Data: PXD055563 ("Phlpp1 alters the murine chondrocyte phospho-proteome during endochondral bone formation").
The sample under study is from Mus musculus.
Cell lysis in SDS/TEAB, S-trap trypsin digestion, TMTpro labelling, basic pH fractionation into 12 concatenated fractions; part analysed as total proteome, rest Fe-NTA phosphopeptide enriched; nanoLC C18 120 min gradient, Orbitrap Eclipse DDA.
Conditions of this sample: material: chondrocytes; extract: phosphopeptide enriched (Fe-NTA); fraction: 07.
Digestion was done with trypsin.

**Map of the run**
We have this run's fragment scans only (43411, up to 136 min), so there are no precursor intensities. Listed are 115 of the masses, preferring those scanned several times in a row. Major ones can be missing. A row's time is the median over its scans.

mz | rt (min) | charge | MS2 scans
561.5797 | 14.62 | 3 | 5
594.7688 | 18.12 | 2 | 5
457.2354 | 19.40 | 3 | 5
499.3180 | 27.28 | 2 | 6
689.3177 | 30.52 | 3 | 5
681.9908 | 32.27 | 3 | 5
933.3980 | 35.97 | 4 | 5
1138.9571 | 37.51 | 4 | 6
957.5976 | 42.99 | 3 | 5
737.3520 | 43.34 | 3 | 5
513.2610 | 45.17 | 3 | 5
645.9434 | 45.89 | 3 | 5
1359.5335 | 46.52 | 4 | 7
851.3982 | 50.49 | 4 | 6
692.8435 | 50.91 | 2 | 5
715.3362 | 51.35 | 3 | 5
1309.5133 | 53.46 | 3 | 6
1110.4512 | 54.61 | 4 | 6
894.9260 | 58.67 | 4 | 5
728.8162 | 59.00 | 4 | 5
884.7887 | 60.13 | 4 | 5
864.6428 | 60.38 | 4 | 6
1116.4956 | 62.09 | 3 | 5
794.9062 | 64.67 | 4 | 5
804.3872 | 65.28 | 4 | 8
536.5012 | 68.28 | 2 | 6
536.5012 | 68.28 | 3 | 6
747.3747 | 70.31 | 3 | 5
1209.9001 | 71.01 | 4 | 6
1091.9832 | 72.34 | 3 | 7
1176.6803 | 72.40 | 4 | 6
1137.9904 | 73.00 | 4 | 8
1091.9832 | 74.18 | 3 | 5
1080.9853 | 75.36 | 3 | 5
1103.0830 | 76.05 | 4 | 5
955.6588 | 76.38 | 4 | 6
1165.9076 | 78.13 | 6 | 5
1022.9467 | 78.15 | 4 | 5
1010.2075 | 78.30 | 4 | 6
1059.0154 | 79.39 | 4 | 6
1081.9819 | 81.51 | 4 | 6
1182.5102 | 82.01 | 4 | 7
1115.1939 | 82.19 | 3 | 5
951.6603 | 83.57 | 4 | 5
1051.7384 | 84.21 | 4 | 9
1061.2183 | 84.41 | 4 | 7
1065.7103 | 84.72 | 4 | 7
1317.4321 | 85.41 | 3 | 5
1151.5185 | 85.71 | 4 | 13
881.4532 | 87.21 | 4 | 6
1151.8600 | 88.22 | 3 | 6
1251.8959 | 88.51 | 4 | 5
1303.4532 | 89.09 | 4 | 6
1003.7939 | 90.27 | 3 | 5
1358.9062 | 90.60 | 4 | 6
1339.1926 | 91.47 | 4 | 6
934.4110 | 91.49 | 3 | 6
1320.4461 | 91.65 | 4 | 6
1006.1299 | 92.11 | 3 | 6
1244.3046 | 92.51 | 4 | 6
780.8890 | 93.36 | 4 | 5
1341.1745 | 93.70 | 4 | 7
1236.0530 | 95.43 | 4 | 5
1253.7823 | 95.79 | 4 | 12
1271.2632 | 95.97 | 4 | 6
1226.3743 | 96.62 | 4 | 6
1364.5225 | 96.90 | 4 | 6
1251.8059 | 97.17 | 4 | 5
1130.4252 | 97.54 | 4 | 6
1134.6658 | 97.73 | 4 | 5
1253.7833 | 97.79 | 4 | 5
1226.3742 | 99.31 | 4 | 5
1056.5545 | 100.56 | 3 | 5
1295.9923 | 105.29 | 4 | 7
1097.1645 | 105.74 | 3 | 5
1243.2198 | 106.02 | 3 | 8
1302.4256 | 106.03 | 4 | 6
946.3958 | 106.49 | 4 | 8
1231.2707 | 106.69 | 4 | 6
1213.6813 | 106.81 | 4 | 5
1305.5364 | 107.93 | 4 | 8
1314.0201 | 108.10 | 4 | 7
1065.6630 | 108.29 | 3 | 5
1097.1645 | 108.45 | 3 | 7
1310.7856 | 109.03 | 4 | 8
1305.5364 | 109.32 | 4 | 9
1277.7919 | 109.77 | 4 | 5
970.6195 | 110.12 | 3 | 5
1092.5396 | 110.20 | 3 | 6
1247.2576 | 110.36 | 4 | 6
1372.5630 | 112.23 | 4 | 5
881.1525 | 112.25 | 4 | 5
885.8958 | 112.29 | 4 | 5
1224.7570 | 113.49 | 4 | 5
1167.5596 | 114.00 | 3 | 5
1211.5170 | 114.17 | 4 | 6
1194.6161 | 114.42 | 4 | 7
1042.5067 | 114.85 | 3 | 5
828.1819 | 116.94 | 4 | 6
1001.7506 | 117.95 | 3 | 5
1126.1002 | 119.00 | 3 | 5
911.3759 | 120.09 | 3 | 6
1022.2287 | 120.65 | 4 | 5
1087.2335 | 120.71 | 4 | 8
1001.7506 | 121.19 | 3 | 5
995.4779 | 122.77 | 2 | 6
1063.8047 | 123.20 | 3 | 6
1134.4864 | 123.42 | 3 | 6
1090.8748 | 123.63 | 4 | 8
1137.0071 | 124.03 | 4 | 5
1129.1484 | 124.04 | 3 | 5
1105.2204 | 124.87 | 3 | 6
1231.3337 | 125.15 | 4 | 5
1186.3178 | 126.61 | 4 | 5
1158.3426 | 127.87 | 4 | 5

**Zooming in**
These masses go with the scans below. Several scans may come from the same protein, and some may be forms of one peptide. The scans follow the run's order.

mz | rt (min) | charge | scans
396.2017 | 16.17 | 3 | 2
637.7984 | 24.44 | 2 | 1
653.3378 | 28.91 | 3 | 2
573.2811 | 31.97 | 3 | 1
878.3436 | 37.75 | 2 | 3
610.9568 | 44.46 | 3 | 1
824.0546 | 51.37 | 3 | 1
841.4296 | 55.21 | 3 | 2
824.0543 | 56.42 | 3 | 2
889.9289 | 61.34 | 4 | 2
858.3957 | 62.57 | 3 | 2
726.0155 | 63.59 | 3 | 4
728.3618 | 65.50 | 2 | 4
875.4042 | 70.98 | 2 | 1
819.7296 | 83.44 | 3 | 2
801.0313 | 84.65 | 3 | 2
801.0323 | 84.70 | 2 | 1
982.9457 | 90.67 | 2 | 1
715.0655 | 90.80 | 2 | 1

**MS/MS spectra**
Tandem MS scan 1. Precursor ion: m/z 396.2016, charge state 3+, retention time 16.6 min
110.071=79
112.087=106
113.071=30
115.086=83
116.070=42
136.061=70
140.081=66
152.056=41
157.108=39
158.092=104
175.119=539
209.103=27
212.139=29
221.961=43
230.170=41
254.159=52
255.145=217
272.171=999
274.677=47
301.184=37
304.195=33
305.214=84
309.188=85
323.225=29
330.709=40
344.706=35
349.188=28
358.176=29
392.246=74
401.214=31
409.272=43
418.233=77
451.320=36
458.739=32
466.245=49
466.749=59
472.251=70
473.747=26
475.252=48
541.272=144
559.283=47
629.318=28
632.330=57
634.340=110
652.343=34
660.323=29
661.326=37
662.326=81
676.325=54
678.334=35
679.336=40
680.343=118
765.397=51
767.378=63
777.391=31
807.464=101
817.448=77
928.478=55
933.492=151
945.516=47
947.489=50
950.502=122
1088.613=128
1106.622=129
Proposed peptide: [TMTpro]-SRS[Phospho]AEPR - 98%
Source protein: Microtubule cross-linking factor 1 (Mtcl1, Q3UHU5) (or a close relative)
Fragment annotation: y2 at 272.171; y1 at 175.119; y2-NH3 at 255.145; y5-H3PO4 at 541.272; imm. R-NH3 at 112.087; y1-NH3 at 158.092; b3-H3PO4++ at 309.188; intact tag at 305.214; b5-H3PO4 at 817.448; b1 at 392.246; y4 at 472.251; y2-H2O at 254.159; b2++ at 274.677; y1-H2O at 157.108; b4-H3PO4++ at 344.706; y3 at 401.214; b3++ at 358.176; y6-H3PO4++ at 349.188

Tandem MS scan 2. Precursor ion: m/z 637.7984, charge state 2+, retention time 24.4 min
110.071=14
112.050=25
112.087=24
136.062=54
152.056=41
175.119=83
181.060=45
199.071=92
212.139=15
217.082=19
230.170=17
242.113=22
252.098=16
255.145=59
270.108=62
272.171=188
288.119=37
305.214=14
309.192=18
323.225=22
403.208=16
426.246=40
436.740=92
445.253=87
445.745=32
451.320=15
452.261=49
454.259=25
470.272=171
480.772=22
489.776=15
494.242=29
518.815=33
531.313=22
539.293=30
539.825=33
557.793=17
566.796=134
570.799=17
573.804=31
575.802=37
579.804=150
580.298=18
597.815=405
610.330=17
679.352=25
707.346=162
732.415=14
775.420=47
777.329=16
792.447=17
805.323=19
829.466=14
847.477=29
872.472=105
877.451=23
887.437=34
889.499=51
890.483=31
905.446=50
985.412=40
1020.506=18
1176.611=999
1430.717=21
Proposed peptide: [Acetyl]-SSAPPRS[Phospho]PTPR - 99%
Source protein: Beta-parvin (Parvb, Q9ES46)
Fragment annotation: y2 at 272.171; y4 at 470.272; b7-H3PO4 at 707.346; b2-H2O at 199.071; y8-H3PO4++ at 445.253; y1 at 175.119; b3-H2O at 270.108; y2-NH3 at 255.145; y8-H3PO4 at 889.499; b9-H3PO4 at 905.446; y4-H2O at 452.261; b9-H2O at 985.412; b3 at 288.119; y5-H3PO4 at 539.293; y8++ at 494.242; imm. R-NH3 at 112.087; y9-H3PO4++ at 480.772; b2 at 217.082; b7 at 805.323; y7-H3PO4 at 792.447; a7 at 777.329

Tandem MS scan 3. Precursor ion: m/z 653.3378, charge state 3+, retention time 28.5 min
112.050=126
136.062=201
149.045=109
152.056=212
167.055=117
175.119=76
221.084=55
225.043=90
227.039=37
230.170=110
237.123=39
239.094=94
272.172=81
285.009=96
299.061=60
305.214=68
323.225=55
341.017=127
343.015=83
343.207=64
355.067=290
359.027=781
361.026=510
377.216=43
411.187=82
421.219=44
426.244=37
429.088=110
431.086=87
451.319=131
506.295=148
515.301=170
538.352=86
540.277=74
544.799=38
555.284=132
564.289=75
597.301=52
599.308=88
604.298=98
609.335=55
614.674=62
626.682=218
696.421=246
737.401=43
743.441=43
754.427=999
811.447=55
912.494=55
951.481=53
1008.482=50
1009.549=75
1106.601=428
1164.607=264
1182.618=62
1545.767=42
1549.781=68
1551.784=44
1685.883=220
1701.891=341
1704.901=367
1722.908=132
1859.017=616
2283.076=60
Proposed peptide: [TMTpro]-RSHS[Phospho]PPTDGTSK[TMTpro] - 98%
Source protein: Poly(A) polymerase gamma (Papolg, Q6PCL9)
Fragment annotation: b4-H3PO4 at 754.427; y8 at 1106.601; b8-H3PO4 at 1164.607; y4 at 696.421; y1 at 451.319; y2 at 538.352; internal PPTD at 411.187; y7 at 1009.549; intact tag at 305.214; b3++ at 343.207; y5 at 811.447; y6 at 912.494; y8-H2O++ at 544.799; b5-H3PO4++ at 426.244

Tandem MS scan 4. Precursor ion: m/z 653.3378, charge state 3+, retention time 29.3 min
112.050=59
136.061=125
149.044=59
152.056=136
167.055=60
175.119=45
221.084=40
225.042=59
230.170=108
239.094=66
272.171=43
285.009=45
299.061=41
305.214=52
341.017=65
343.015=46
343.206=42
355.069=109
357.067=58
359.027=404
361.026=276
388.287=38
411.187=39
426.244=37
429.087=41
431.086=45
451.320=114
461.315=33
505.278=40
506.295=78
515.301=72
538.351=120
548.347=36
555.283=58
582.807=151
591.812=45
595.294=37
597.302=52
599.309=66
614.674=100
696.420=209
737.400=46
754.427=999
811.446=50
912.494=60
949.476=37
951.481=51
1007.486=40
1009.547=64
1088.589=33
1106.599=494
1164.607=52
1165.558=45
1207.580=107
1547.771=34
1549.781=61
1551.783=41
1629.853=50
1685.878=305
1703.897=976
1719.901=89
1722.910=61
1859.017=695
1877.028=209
The same precursor as scan 3. Shared peaks include scan 3's b3++, y1, y2, y4, y5, y6, y7 and y8.
Proposed peptide: [TMTpro]-RSHS[Phospho]PPTDGTSK[TMTpro] - 99%
Source protein: Poly(A) polymerase gamma (Papolg, Q6PCL9)
Fragment annotation: b4-H3PO4 at 754.427; y8 at 1106.599; y4 at 696.420; b8-H3PO4++ at 582.807; y2 at 538.351; y1 at 451.320; y7 at 1009.547; y6 at 912.494; intact tag at 305.214; b8-H3PO4 at 1164.607; y5 at 811.446; b3++ at 343.206; y7++ at 505.278; internal PPTD at 411.187; b5-H3PO4++ at 426.244; b2 at 548.347; y8-H2O at 1088.589; b1 at 461.315

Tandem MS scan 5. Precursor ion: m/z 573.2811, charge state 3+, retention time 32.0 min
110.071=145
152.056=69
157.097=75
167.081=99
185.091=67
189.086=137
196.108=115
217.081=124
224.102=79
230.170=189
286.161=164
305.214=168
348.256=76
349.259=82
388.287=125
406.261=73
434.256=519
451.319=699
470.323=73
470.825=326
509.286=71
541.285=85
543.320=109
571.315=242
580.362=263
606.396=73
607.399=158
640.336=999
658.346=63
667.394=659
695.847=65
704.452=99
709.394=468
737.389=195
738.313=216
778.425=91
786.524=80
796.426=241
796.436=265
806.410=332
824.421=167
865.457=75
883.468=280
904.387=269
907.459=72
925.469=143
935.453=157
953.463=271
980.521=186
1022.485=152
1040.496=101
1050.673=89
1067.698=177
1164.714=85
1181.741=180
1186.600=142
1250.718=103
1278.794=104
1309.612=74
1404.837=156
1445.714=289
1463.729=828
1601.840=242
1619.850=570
Proposed peptide: [TMTpro]-EHS[Phospho]PSESEK[TMTpro] - 99%
Source protein: Transcriptional repressor NF-X1 (Nfx1, B1AY10)
Fragment annotation: b3-H3PO4 at 640.336; y1 at 451.319; y3 at 667.394; b1 at 434.256; y5 at 883.468; b6-H3PO4 at 953.463; b5-H2O at 904.387; y4 at 796.436; y2 at 580.362; b2 at 571.315; b3 at 738.313; b4-H3PO4 at 737.389; y6 at 980.521; intact tag at 305.214; b5-H3PO4 at 824.421; b2++ at 286.161; imm. H at 110.071; y8-H3PO4 at 1186.600; internal SE-CO at 189.086; internal SE at 217.081; a2 at 543.320; b7-H3PO4 at 1040.496; internal PS-H2O at 167.081; y4-H2O at 778.425; internal PS-CO at 157.097; y5-H2O at 865.457; a1 at 406.261; internal PS at 185.091

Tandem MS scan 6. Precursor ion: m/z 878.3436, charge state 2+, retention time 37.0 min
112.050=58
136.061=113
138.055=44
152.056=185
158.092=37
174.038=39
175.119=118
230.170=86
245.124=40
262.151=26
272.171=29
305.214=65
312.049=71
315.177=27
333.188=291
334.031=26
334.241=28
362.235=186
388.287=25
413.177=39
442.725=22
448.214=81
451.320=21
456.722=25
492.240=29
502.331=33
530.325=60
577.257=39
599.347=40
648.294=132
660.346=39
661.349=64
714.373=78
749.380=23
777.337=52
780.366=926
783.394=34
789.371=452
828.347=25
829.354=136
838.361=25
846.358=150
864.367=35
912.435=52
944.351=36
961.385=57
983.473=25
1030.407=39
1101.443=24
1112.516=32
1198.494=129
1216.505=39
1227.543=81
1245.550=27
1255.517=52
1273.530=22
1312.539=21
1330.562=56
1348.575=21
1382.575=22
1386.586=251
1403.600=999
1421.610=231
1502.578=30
Proposed peptide: [TMTpro]-GPAS[Phospho]DS[Phospho]EAEDASR - 99%
Source protein: Protein IWS1 homolog (Iws1, Q8C1D8)
Fragment annotation: y3 at 333.188; b1 at 362.235; y8-H3PO4 at 846.358; prec-H3PO4++ at 829.354; y6 at 648.294; y1 at 175.119; y4 at 448.214; b5-H3PO4 at 714.373; intact tag at 305.214; b3 at 530.325; y9-H3PO4 at 961.385; y7 at 777.337; b4-H3PO4 at 599.347; y2-NH3 at 245.124; y5 at 577.257; y1-NH3 at 158.092; a3 at 502.331; a1 at 334.241; y3-H2O at 315.177; y2 at 262.151

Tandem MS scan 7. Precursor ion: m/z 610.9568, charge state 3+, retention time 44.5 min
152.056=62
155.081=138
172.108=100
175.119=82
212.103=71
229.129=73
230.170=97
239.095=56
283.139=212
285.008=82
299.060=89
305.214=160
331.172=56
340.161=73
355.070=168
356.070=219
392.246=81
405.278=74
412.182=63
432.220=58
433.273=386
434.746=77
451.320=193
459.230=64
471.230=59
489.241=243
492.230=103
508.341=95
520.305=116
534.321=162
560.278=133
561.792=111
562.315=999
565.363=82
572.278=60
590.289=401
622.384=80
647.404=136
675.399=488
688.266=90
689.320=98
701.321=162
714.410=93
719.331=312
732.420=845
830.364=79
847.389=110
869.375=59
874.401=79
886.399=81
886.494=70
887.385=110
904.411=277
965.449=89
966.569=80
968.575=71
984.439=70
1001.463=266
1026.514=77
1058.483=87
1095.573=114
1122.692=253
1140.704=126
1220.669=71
Proposed peptide: [TMTpro]-QELGPGQETGTSS[Phospho]R - 55% or [TMTpro]-QELGPGQETGTS[Phospho]SR - 35% or [TMTpro]-QELGPGQETGT[Phospho]SSR - 5%
The fragments leave the site open.
Source protein: Microtubule cross-linking factor 1 (Mtcl1, Q3UHU5)
Fragment annotation (best match): b2 at 562.315; b4 at 732.420; b3 at 675.399; y6-H3PO4 at 590.289; b1 at 433.273; y7-H3PO4 at 719.331; y9-H3PO4 at 904.411; y10-H3PO4 at 1001.463; y5-H3PO4 at 489.241; internal PGQ at 283.139; a2 at 534.321; intact tag at 305.214; internal GP at 155.081; a3 at 647.404; y8-H3PO4 at 847.389; b4-H2O at 714.410; y6 at 688.266; y11-H3PO4 at 1058.483; y1 at 175.119; a1 at 405.278; internal GPGQ at 340.161; internal GPG at 212.103; b6 at 886.494; internal PGQE at 412.182; y4-H3PO4 at 432.220; y3-H3PO4 at 331.172

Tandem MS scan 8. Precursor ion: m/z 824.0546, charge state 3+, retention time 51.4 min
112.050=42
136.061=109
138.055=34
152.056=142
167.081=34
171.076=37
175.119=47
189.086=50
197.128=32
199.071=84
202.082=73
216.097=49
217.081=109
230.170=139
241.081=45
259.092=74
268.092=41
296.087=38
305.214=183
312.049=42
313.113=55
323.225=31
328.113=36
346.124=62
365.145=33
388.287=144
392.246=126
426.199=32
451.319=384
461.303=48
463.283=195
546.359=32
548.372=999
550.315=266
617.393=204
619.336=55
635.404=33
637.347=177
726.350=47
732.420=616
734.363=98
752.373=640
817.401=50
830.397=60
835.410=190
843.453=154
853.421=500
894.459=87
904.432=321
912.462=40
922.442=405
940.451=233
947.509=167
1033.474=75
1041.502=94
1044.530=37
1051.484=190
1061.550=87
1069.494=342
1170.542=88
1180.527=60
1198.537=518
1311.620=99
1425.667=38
Proposed peptide: [TMTpro]-SASSDTSEELNSQDS[Phospho]PK[TMTpro] - 99%
Source protein: Na(+)/H(+) exchange regulatory cofactor NHE-RF1 (Nherf1, P70441)
Fragment annotation: y2 at 548.372; b5 at 752.373; y4-H3PO4 at 732.420; b9 at 1198.537; b6 at 853.421; b7-H2O at 922.442; y1 at 451.319; b8 at 1069.494; b3 at 550.315; b7 at 940.451; y3-H3PO4 at 617.393; b2 at 463.283; b6-H2O at 835.410; b8-H2O at 1051.484; intact tag at 305.214; b4 at 637.347; y6-H3PO4 at 947.509; b1 at 392.246; internal DT at 217.081; b10 at 1311.620; b5-H2O at 734.363; a8 at 1041.502; a9 at 1170.542; y7-H3PO4 at 1061.550; internal DT-H2O at 199.071; internal EE at 259.092; internal NS at 202.082; internal SEE at 346.124; y4 at 830.397; b9-H2O at 1180.527; b4-H2O at 619.336; internal TS at 189.086; internal SQ at 216.097; internal EE-H2O at 241.081; a7 at 912.462; b11 at 1425.667; internal TS-H2O at 171.076; internal SEE-H2O at 328.113

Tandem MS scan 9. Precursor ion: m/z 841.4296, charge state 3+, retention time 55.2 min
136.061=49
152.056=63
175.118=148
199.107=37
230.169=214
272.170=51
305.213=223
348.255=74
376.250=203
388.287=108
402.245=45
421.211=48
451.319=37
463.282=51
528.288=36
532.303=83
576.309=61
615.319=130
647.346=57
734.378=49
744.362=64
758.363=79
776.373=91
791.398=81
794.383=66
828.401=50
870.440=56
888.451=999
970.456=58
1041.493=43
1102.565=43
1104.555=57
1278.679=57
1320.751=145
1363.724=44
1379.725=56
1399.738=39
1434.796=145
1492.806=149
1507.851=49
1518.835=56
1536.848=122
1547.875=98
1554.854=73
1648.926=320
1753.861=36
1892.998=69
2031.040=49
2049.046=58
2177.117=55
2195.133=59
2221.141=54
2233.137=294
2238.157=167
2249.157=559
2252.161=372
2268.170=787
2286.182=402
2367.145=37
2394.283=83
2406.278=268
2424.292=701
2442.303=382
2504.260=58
Proposed peptide: [TMTpro]-ASS[Phospho]EDTLNK[TMTpro]PGSASSGVAR - 80% or [TMTpro]-ASSEDT[Phospho]LNK[TMTpro]PGSASSGVAR - 20%
The fragments leave the site open.
Source protein: Cytospin-B (Specc1, Q5SXY1)
Fragment annotation (best match): y10 at 888.451; y14 at 1648.926; intact tag at 305.213; b1 at 376.250; y1 at 175.118; y12 at 1434.796; y11 at 1320.751; b9-H3PO4 at 1536.848; y13 at 1547.875; b5-H3PO4 at 776.373; b3-H3PO4 at 532.303; y9 at 791.398; a1 at 348.255; y16 at 1892.998; y6 at 576.309; y18-H3PO4 at 2049.046; b8-H3PO4 at 1104.555; y7 at 647.346; y10-H2O at 870.440; b2 at 463.282; y8 at 734.378; y4 at 402.245

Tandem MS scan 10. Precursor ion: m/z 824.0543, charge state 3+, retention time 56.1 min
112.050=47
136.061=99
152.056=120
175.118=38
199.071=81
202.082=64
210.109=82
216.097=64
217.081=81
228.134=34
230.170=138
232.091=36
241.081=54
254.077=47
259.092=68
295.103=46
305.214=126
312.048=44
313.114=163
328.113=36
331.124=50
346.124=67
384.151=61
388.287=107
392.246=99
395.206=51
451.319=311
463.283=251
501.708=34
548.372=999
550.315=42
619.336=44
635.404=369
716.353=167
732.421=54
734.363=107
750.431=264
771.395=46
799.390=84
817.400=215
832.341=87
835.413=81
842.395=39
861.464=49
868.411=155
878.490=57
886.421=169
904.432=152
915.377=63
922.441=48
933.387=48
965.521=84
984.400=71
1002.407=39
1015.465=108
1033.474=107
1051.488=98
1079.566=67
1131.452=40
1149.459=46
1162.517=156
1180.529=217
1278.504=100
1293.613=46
The same precursor as scan 8, but 5 min later. A modification may sit on another residue here, which would move the fragments between the two sites. Recurring here: scan 8's b1, b2, b3, y1 and y2.
Proposed peptide: [TMTpro]-SASS[Phospho]DTSEELNSQDSPK[TMTpro] - 95%
Source protein: Na(+)/H(+) exchange regulatory cofactor NHE-RF1 (Nherf1, P70441)
Fragment annotation: y2 at 548.372; y3 at 635.404; y1 at 451.319; y4 at 750.431; b2 at 463.283; b9-H3PO4 at 1180.529; internal SQD-H2O at 313.114; y13-H2O++ at 868.411; intact tag at 305.214; b5-H3PO4 at 734.363; b9 at 1278.504; b1 at 392.246; b8-H3PO4 at 1051.488; b5 at 832.341; y6 at 965.521; b6-H3PO4 at 835.413; internal DT at 217.081; internal DT-H2O at 199.071; internal EE at 259.092; y7 at 1079.566; internal SEE at 346.124; internal NS at 202.082; internal SQ at 216.097; b6-H2O at 915.377; y5 at 878.490; internal EE-H2O at 241.081; y4-H2O at 732.421; internal SQD at 331.124; y5-NH3 at 861.464; b7-H3PO4 at 922.441; b6 at 933.387; b10-H3PO4 at 1293.613; b8 at 1149.459; b4-H3PO4 at 619.336; b3 at 550.315; b8-H2O at 1131.452; b7-H2O at 1002.407; internal SEE-H2O at 328.113; internal LN at 228.134

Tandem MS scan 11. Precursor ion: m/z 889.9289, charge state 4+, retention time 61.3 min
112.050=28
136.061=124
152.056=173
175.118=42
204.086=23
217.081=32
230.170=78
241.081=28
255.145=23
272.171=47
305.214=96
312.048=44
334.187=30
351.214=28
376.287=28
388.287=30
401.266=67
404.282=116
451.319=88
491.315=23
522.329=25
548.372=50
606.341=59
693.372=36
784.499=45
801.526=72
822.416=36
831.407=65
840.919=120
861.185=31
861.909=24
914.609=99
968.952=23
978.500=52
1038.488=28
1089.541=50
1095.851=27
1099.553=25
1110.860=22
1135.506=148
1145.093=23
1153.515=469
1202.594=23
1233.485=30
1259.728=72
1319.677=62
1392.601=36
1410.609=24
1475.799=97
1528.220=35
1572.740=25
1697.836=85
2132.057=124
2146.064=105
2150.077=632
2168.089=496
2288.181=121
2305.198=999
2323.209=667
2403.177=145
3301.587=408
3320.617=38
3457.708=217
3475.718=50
Proposed peptide: [TMTpro]-VSDSESEDPPRPQAS[Phospho]DSESEELPK[TMTpro]PR - 95%
Source protein: Protein IWS1 homolog (Iws1, Q8C1D8)
Fragment annotation: b8 at 1153.515; b8-H2O at 1135.506; b1 at 404.282; y5 at 914.609; y10 at 1475.799; intact tag at 305.214; y8 at 1259.728; y4 at 801.526; y4++ at 401.266; b3 at 606.341; y15-H3PO4++ at 978.500; y2 at 272.171; y4-NH3 at 784.499; y1 at 175.118; b5 at 822.416; b4 at 693.372; y25-H3PO4++ at 1528.220; a1 at 376.287; internal PPR at 351.214; b7 at 1038.488; b24+++ at 1095.851; y6++ at 522.329; b2 at 491.315; y18++ at 1202.594; y2-NH3 at 255.145

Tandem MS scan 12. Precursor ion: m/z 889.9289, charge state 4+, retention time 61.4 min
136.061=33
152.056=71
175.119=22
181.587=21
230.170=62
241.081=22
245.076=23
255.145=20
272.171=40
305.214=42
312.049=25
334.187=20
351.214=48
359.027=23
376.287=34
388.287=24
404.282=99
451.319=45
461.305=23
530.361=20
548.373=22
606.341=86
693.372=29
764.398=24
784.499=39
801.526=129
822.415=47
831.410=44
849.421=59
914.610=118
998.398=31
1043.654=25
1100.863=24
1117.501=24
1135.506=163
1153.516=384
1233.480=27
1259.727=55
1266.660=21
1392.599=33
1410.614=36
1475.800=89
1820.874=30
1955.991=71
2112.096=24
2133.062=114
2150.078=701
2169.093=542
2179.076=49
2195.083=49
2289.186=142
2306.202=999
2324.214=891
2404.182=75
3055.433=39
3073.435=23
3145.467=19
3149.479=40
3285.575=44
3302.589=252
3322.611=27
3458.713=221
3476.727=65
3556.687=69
Same precursor as scan 11 and at about the same time. Recurring here: that scan's b5, b8, y1, y2, y4, y5, y8 and y10.
Proposed peptide: [TMTpro]-VSDSESEDPPRPQAS[Phospho]DSESEELPK[TMTpro]PR - 85% or [TMTpro]-VSDSES[Phospho]EDPPRPQASDSESEELPK[TMTpro]PR - 10%
The fragments leave the site open.
Source protein: Protein IWS1 homolog (Iws1, Q8C1D8)
Fragment annotation (best match): y18-H3PO4 at 2306.202; b8 at 1153.516; b8-H2O at 1135.506; y4 at 801.526; y5 at 914.610; b1 at 404.282; y10 at 1475.800; b3 at 606.341; y18 at 2404.182; y15-H3PO4 at 1955.991; prec at 3556.687; y8 at 1259.727; internal PPR at 351.214; b5 at 822.415; intact tag at 305.214; y2 at 272.171; y4-NH3 at 784.499; y25-H3PO4 at 3055.433; a1 at 376.287; b4 at 693.372; y6 at 1043.654; y16-H3PO4 at 2112.096; y1 at 175.119; y2-NH3 at 255.145

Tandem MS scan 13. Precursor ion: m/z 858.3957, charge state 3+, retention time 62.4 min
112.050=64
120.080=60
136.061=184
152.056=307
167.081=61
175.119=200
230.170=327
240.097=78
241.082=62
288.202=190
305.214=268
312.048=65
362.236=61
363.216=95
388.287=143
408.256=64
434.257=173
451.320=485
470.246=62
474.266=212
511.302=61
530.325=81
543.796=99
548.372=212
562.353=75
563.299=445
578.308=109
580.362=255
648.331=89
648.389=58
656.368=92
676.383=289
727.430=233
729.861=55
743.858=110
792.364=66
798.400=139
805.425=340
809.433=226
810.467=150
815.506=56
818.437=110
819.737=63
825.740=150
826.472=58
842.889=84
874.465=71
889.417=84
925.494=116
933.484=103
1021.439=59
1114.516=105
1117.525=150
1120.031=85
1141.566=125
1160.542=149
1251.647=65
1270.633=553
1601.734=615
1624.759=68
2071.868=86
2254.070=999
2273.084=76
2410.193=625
Proposed peptide: [TMTpro]-REGPVGGES[Phospho]DSEDM[Oxidation]FEK[TMTpro] - 98%
Source protein: Microtubule cross-linking factor 1 (Mtcl1, Q3UHU5)
Fragment annotation: b13-H3PO4 at 1601.734; b10-H3PO4 at 1270.633; y1 at 451.320; intact tag at 305.214; y2 at 580.362; y3 at 727.430; prec-H3PO4+++ at 825.740; y4-CH4SO at 810.467; y7-CH4SO at 1141.566; y5-CH4SO at 925.494; b12-H3PO4++ at 743.858; b9-H3PO4++ at 578.308; b8++ at 543.796; y2-H2O at 562.353; y4 at 874.465; imm. F at 120.080; b5-NH3 at 826.472

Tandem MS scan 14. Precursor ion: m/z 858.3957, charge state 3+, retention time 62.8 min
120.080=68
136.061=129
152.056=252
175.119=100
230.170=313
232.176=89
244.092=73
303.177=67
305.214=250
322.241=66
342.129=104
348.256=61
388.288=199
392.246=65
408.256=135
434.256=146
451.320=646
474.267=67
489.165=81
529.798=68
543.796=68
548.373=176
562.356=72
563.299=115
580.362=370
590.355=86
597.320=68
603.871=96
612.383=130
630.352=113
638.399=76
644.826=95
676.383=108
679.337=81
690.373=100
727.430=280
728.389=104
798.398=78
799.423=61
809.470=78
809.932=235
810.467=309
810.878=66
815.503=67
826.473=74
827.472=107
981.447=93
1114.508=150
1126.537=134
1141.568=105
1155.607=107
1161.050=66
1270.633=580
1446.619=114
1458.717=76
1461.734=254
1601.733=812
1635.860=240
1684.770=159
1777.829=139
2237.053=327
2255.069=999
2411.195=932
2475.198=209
Same precursor as scan 13 and at about the same time. A modification may sit on another residue here, which would move the fragments between the two sites. The peaks in common include scan 13's b8++, y1, y2 and y3.
Proposed peptide: [TMTpro]-REGPVGGESDS[Phospho]EDM[Oxidation]FEK[TMTpro] - 80% or [TMTpro]-REGPVGGES[Phospho]DSEDM[Oxidation]FEK[TMTpro] - 15%
The fragments leave the site open.
Source protein: Microtubule cross-linking factor 1 (Mtcl1, Q3UHU5)
Fragment annotation (best match): b13-H3PO4 at 1601.733; y1 at 451.320; b10-H2O at 1270.633; y2 at 580.362; y4-CH4SO at 810.467; y3 at 727.430; intact tag at 305.214; b3-NH3 at 630.352; b9-H2O at 1155.607; b10++ at 644.826; b2 at 590.355; b11-H3PO4++ at 679.337; b5-NH3 at 826.473; internal GGE at 244.092; b8++ at 543.796; imm. F at 120.080

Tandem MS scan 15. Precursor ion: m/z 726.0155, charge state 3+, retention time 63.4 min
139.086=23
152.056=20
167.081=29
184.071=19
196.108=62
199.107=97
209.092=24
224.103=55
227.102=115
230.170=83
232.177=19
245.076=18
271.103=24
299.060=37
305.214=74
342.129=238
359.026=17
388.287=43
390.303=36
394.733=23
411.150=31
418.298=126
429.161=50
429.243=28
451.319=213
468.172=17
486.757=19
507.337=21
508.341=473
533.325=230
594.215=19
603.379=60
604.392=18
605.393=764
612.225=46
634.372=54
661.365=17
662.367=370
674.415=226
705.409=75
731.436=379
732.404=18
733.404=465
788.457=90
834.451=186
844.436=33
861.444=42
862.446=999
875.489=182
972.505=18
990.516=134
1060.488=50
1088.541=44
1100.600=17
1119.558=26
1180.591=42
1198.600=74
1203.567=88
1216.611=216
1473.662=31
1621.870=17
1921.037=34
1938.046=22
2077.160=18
Proposed peptide: [TMTpro]-LDEAEPEDSGGS[Phospho]PGK[TMTpro] - 99%
Source protein: Cholesin (Chlsn, Q9CXL3)
Fragment annotation: b5 at 862.446; y3 at 605.393; y2 at 508.341; b4 at 733.404; y5-H3PO4 at 731.436; b3 at 662.367; internal PED at 342.129; b2 at 533.325; y4-H3PO4 at 674.415; y10-H3PO4 at 1216.611; y1 at 451.319; a5 at 834.451; y7-H3PO4 at 875.489; y8-H3PO4 at 990.516; b1 at 418.298; internal EP at 227.102; internal EP-CO at 199.107; y6-H3PO4 at 788.457; b8 at 1203.567; a4 at 705.409; intact tag at 305.214; a3 at 634.372; internal PEDS at 429.161; b7 at 1088.541; a1 at 390.303; b5-H2O at 844.436; b12-H3PO4 at 1473.662; y9-H3PO4 at 1119.558; internal EP-H2O at 209.092; y6-H3PO4++ at 394.733; internal DE at 245.076

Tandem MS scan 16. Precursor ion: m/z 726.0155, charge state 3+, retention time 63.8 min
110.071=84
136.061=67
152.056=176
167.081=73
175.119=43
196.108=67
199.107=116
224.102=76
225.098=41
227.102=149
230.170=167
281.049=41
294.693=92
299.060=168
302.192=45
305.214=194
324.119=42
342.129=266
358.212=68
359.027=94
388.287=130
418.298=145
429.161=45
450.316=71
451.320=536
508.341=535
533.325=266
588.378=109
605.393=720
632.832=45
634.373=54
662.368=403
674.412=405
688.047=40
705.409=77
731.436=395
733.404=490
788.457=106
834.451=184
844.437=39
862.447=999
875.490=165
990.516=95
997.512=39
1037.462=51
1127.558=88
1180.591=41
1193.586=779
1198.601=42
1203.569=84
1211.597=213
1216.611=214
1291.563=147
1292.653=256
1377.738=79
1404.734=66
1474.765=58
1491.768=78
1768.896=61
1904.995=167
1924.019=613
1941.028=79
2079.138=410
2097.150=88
The same precursor as scan 15 and at about the same time. Shared peaks include that scan's b2, b3, b4, b5, b8, y1, y2 and y3.
Proposed peptide: [TMTpro]-LDEAEPEDSGGS[Phospho]PGK[TMTpro] - 99%
Source protein: Cholesin (Chlsn, Q9CXL3)
Fragment annotation: b5 at 862.447; y3 at 605.393; y1 at 451.320; y2 at 508.341; b4 at 733.404; y4-H3PO4 at 674.412; b3 at 662.368; y5-H3PO4 at 731.436; internal PED at 342.129; b2 at 533.325; y10-H3PO4 at 1216.611; intact tag at 305.214; a5 at 834.451; y7-H3PO4 at 875.490; internal EP at 227.102; b1 at 418.298; internal EP-CO at 199.107; y6-H3PO4 at 788.457; y8-H3PO4 at 990.516; b8 at 1203.569; a4 at 705.409; a3 at 634.373; internal PEDS at 429.161; internal PED-H2O at 324.119; b5-H2O at 844.437

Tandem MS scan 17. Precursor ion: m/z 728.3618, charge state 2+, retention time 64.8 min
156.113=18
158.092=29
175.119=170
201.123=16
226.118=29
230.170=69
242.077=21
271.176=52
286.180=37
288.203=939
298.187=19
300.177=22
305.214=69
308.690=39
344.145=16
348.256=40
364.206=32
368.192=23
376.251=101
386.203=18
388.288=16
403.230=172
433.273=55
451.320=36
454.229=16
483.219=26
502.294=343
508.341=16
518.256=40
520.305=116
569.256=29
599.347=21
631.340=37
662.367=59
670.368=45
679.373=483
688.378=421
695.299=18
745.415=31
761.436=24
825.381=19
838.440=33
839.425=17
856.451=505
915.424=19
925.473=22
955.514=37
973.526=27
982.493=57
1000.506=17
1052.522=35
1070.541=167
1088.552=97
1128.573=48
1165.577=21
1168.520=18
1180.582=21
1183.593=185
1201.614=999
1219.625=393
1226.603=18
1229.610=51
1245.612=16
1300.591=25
Proposed peptide: [TMTpro]-AGS[Phospho]PQLDDIR - 99%
Source protein: Translation initiation factor eIF2B subunit epsilon (Eif2b5, Q8CHW4)
Fragment annotation: y2 at 288.203; y7 at 856.451; prec-H3PO4++ at 679.373; b3-H3PO4 at 502.294; y3 at 403.230; y1 at 175.119; b8-H3PO4 at 1070.541; b1 at 376.251; intact tag at 305.214; y9-H3PO4 at 982.493; b2 at 433.273; y2-NH3 at 271.176; y4 at 518.256; a1 at 348.256; b7-H3PO4 at 955.514; y5 at 631.340; y7-H2O at 838.440; internal PQ at 226.118; y1-NH3 at 158.092; internal PQLDD at 569.256; y8-H3PO4 at 925.473; b4-H3PO4 at 599.347; b5 at 825.381; b8 at 1168.520; y3-NH3 at 386.203; y7-NH3 at 839.425; internal PQLD at 454.229; internal LDD at 344.145

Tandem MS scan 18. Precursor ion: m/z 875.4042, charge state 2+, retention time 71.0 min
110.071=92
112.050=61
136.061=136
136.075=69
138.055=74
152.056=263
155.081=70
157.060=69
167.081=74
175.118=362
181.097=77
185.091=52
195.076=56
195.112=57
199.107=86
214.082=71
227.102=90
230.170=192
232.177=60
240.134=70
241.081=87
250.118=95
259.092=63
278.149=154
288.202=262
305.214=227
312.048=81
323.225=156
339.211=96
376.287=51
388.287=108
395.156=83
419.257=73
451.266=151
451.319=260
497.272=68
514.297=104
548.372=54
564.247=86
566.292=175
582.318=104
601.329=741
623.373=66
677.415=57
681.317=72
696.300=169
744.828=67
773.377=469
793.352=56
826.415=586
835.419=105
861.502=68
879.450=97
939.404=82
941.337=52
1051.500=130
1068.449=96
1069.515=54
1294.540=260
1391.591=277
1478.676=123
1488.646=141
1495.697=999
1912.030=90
Proposed peptide: [TMTpro]-GGYLS[Phospho]DGDSPELR - 99%
Source protein: Synapse defective 1, Rho GTPase, homolog 2 (C. elegans) (Syde2, E9PUP1)
Fragment annotation: y5 at 601.329; prec-H3PO4++ at 826.415; y7 at 773.377; y1 at 175.118; y2 at 288.202; intact tag at 305.214; b8-H3PO4 at 1051.500; b3 at 582.318; y4 at 514.297; b6-H3PO4 at 879.450; b2 at 419.257; imm. Y at 136.075; y4-NH3 at 497.272

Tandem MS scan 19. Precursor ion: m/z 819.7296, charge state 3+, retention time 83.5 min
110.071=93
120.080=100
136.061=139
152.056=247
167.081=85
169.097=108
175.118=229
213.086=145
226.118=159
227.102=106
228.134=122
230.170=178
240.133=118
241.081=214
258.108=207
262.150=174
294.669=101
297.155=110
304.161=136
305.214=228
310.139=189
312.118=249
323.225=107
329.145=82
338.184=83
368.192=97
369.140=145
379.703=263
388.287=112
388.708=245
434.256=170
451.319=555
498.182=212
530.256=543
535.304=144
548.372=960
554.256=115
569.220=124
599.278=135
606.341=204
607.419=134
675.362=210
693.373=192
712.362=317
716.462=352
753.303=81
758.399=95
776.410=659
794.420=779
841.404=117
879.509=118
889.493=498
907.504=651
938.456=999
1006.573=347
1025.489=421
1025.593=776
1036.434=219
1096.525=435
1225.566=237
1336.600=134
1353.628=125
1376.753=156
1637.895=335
Proposed peptide: [TMTpro]-ETASTLVQEASPELS[Phospho]PEER - 99%
Source protein: Cholesin (Chlsn, Q9CXL3)
Fragment annotation: y8-H3PO4 at 938.456; b5 at 794.420; b5-H2O at 776.410; b6 at 907.504; y4 at 530.256; b6-H2O at 889.493; y10-H3PO4 at 1096.525; y9-H3PO4 at 1025.489; b7 at 1006.573; y6-H3PO4 at 712.362; y11-H3PO4 at 1225.566; y1 at 175.118; intact tag at 305.214; y8 at 1036.434; b4-H2O at 675.362; internal QE at 258.108; b3 at 606.341; b4 at 693.373; b1 at 434.256; b2 at 535.304; y2 at 304.161; y5-H3PO4 at 599.278; y12-H3PO4 at 1353.628; internal VQ at 228.134; a6 at 879.509; y7-H3PO4 at 841.404; internal PE at 227.102; internal QEA at 329.145

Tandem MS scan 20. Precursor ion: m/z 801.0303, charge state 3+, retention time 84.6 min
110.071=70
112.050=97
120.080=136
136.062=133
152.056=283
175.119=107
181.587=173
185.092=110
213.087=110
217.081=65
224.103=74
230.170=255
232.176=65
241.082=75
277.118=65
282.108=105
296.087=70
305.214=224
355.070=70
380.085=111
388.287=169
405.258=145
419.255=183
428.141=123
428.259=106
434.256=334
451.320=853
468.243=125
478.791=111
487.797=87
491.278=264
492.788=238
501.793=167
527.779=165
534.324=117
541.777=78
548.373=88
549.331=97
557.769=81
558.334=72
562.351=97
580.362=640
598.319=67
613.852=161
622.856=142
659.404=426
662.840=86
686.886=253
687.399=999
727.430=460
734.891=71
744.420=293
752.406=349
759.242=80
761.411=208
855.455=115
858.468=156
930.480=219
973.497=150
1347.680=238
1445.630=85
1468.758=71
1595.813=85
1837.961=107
Compared with scan 13, the neutral mass is about 172.10 Da lighter. The peaks in common include that scan's y1, y2 and y3.
Proposed peptide: [TMTpro]-EGPVGGES[Phospho]DSEDMFEK[TMTpro] - 85% or [TMTpro]-EGPVGGESDS[Phospho]EDMFEK[TMTpro] - 10%
The fragments leave the site open.
Source protein: Microtubule cross-linking factor 1 (Mtcl1, Q3UHU5)
Fragment annotation (best match): b4 at 687.399; y1 at 451.320; y2 at 580.362; y3 at 727.430; a4 at 659.404; b1 at 434.256; b5 at 744.420; b2 at 491.278; intact tag at 305.214; b7 at 930.480; y4 at 858.468; y5 at 973.497; imm. F at 120.080; y2-H2O at 562.351; b12-H3PO4 at 1445.630; internal SE at 217.081; internal FE at 277.118

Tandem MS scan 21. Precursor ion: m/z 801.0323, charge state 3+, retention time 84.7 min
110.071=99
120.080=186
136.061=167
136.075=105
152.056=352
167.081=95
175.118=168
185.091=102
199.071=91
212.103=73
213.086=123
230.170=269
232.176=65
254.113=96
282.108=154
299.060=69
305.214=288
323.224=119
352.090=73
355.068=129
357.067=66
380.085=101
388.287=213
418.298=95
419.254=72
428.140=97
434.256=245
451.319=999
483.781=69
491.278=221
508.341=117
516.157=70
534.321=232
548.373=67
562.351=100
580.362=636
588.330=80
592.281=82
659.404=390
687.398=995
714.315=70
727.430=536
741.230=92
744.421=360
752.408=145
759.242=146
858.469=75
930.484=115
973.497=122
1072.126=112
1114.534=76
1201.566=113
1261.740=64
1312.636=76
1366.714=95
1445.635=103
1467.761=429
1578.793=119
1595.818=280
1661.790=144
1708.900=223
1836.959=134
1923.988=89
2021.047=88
The same precursor as scan 20 and at about the same time. The peaks in common include that scan's b4, b5, b7, y1, y2, y3, y4 and y5.
Proposed peptide: [TMTpro]-EGPVGGES[Phospho]DSEDMFEK[TMTpro] - 70% or [TMTpro]-EGPVGGESDS[Phospho]EDMFEK[TMTpro] - 30%
The fragments leave the site open.
Source protein: Microtubule cross-linking factor 1 (Mtcl1, Q3UHU5)
Fragment annotation (best match): y1 at 451.319; b4 at 687.398; y2 at 580.362; y3 at 727.430; a4 at 659.404; b5 at 744.421; intact tag at 305.214; b1 at 434.256; b2 at 491.278; imm. F at 120.080; y5 at 973.497; b7 at 930.484; b10-H3PO4 at 1201.566; b12-H3PO4 at 1445.635; y2-H2O at 562.351; b3 at 588.330; b9-H3PO4 at 1114.534; y4 at 858.469

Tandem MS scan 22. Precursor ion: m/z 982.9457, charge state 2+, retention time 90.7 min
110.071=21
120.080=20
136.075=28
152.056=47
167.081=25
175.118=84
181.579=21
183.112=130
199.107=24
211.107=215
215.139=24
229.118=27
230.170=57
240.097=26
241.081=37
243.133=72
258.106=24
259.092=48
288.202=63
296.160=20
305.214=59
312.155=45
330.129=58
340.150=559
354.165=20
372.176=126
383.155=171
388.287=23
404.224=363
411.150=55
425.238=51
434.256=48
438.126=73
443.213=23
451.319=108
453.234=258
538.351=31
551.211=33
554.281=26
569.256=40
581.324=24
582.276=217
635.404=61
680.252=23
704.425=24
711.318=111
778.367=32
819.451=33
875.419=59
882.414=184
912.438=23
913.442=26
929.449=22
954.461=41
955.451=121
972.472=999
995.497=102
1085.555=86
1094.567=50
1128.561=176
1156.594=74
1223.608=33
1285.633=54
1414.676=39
Proposed peptide: [Acetyl]-S[Phospho]VELEEALPPTSADGTAR - 99%
Source protein: H1.10 linker histone (H1f10, A0A991ENW0)
Fragment annotation: y10 at 972.472; b3-H3PO4 at 340.150; y4 at 404.224; b4-H3PO4 at 453.234; b5-H3PO4 at 582.276; b2-H3PO4 at 211.107; internal ELE at 372.176; y10-NH3 at 955.451; b6-H3PO4 at 711.318; y11 at 1085.555; y1 at 175.118; y12 at 1156.594; b3 at 438.126; internal EL at 243.133; y9 at 875.419; internal EEA at 330.129; y13 at 1285.633; internal EE at 259.092; y10-H2O at 954.461; internal PPTSAD at 569.256; y14 at 1414.676; internal EE-H2O at 241.081; b4 at 551.211; y8 at 778.367; internal VE at 229.118; internal EL-CO at 215.139; internal PT at 199.107; b5 at 680.252; internal LEEA at 443.213; internal PPT at 296.160; internal ELE-H2O at 354.165

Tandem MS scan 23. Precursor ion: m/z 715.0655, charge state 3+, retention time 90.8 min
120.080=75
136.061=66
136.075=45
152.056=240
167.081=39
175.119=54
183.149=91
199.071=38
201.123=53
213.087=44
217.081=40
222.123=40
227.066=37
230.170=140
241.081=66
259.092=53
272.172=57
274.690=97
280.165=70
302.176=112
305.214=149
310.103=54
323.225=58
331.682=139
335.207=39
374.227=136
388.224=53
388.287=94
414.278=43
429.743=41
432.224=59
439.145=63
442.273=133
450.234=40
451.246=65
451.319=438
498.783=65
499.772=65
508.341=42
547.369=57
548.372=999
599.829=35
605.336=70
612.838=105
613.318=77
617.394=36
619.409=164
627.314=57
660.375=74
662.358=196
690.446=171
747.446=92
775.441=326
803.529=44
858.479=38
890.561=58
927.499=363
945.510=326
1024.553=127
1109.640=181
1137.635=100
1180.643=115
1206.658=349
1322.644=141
Proposed peptide: [TMTpro]-HYGIT[Phospho]SPISLAAPK[TMTpro] - 65% or [TMTpro]-HYGITS[Phospho]PISLAAPK[TMTpro] - 35%
The fragments leave the site open.
Source protein: Poly(A) polymerase alpha (Papola, Q61183)
Fragment annotation (best match): y2 at 548.372; y1 at 451.319; b4 at 775.441; b6-H3PO4 at 945.510; b3 at 662.358; y4 at 690.446; y3 at 619.409; intact tag at 305.214; b9-H2O at 1322.644; b3++ at 331.682; b1 at 442.273; y2++ at 274.690; a4 at 747.446; b2 at 605.336; y6 at 890.561; b8++ at 627.314; b4++ at 388.224; internal IS at 201.123; imm. Y at 136.075; y5 at 803.529; a1 at 414.278; b5-H3PO4++ at 429.743; b5-H3PO4 at 858.479

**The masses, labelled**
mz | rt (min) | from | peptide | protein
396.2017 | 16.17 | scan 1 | [TMTpro]-SRS[Phospho]AEPR | Mtcl1 (or a close relative)
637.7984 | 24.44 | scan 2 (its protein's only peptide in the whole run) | [Acetyl]-SSAPPRS[Phospho]PTPR | Parvb (rests on one peptide)
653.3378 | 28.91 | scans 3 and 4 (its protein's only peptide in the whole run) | [TMTpro]-RSHS[Phospho]PPTDGTSK[TMTpro] | Papolg (rests on one peptide)
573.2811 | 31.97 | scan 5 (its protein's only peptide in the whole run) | [TMTpro]-EHS[Phospho]PSESEK[TMTpro] | Nfx1 (rests on one peptide)
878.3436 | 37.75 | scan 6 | [TMTpro]-GPAS[Phospho]DS[Phospho]EAEDASR | Iws1
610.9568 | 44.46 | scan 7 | [TMTpro]-QELGPGQETGTSS[Phospho]R (site uncertain) | Mtcl1
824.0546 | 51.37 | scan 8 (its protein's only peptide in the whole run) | [TMTpro]-SASSDTSEELNSQDS[Phospho]PK[TMTpro] | Nherf1 (rests on one peptide)
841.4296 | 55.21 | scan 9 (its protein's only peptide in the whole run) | [TMTpro]-ASS[Phospho]EDTLNK[TMTpro]PGSASSGVAR (site uncertain) | Specc1 (rests on one peptide)
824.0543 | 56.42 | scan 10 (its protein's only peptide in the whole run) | [TMTpro]-SASS[Phospho]DTSEELNSQDSPK[TMTpro] | Nherf1 (rests on one peptide)
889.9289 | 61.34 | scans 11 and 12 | [TMTpro]-VSDSESEDPPRPQAS[Phospho]DSESEELPK[TMTpro]PR | Iws1
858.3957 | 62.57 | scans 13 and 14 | [TMTpro]-REGPVGGES[Phospho]DSEDM[Oxidation]FEK[TMTpro] | Mtcl1
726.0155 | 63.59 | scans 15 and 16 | [TMTpro]-LDEAEPEDSGGS[Phospho]PGK[TMTpro] | Chlsn
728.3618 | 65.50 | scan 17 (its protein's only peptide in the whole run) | [TMTpro]-AGS[Phospho]PQLDDIR | Eif2b5 (rests on one peptide)
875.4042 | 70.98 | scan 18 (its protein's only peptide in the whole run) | [TMTpro]-GGYLS[Phospho]DGDSPELR | Syde2 (rests on one peptide)
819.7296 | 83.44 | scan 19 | [TMTpro]-ETASTLVQEASPELS[Phospho]PEER | Chlsn
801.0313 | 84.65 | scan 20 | [TMTpro]-EGPVGGES[Phospho]DSEDMFEK[TMTpro] (site uncertain) | Mtcl1
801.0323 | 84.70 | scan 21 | [TMTpro]-EGPVGGES[Phospho]DSEDMFEK[TMTpro] (site uncertain) | Mtcl1
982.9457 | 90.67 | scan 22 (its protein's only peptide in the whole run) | [Acetyl]-S[Phospho]VELEEALPPTSADGTAR | H1f10 (rests on one peptide)
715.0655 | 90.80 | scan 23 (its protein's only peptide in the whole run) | [TMTpro]-HYGIT[Phospho]SPISLAAPK[TMTpro] (site uncertain) | Papola (rests on one peptide)

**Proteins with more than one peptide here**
- Scans 1, 7, 13, 14, 20 and 21: 4 peptides of Microtubule cross-linking factor 1 (Mtcl1, Q3UHU5). These scans cover residues 760-776 and 1776-1796 of its 1945 residues. 1 of the peptides could also come from a close relative.
- Scans 6, 11 and 12: 2 peptides of Protein IWS1 homolog (Iws1, Q8C1D8). These scans cover residues 195-220 and 258-270 of its 766 residues.
- Scans 15, 16 and 19: 2 peptides of Cholesin (Chlsn, Q9CXL3). These scans cover residues 38-56 and 169-183 of its 195 residues.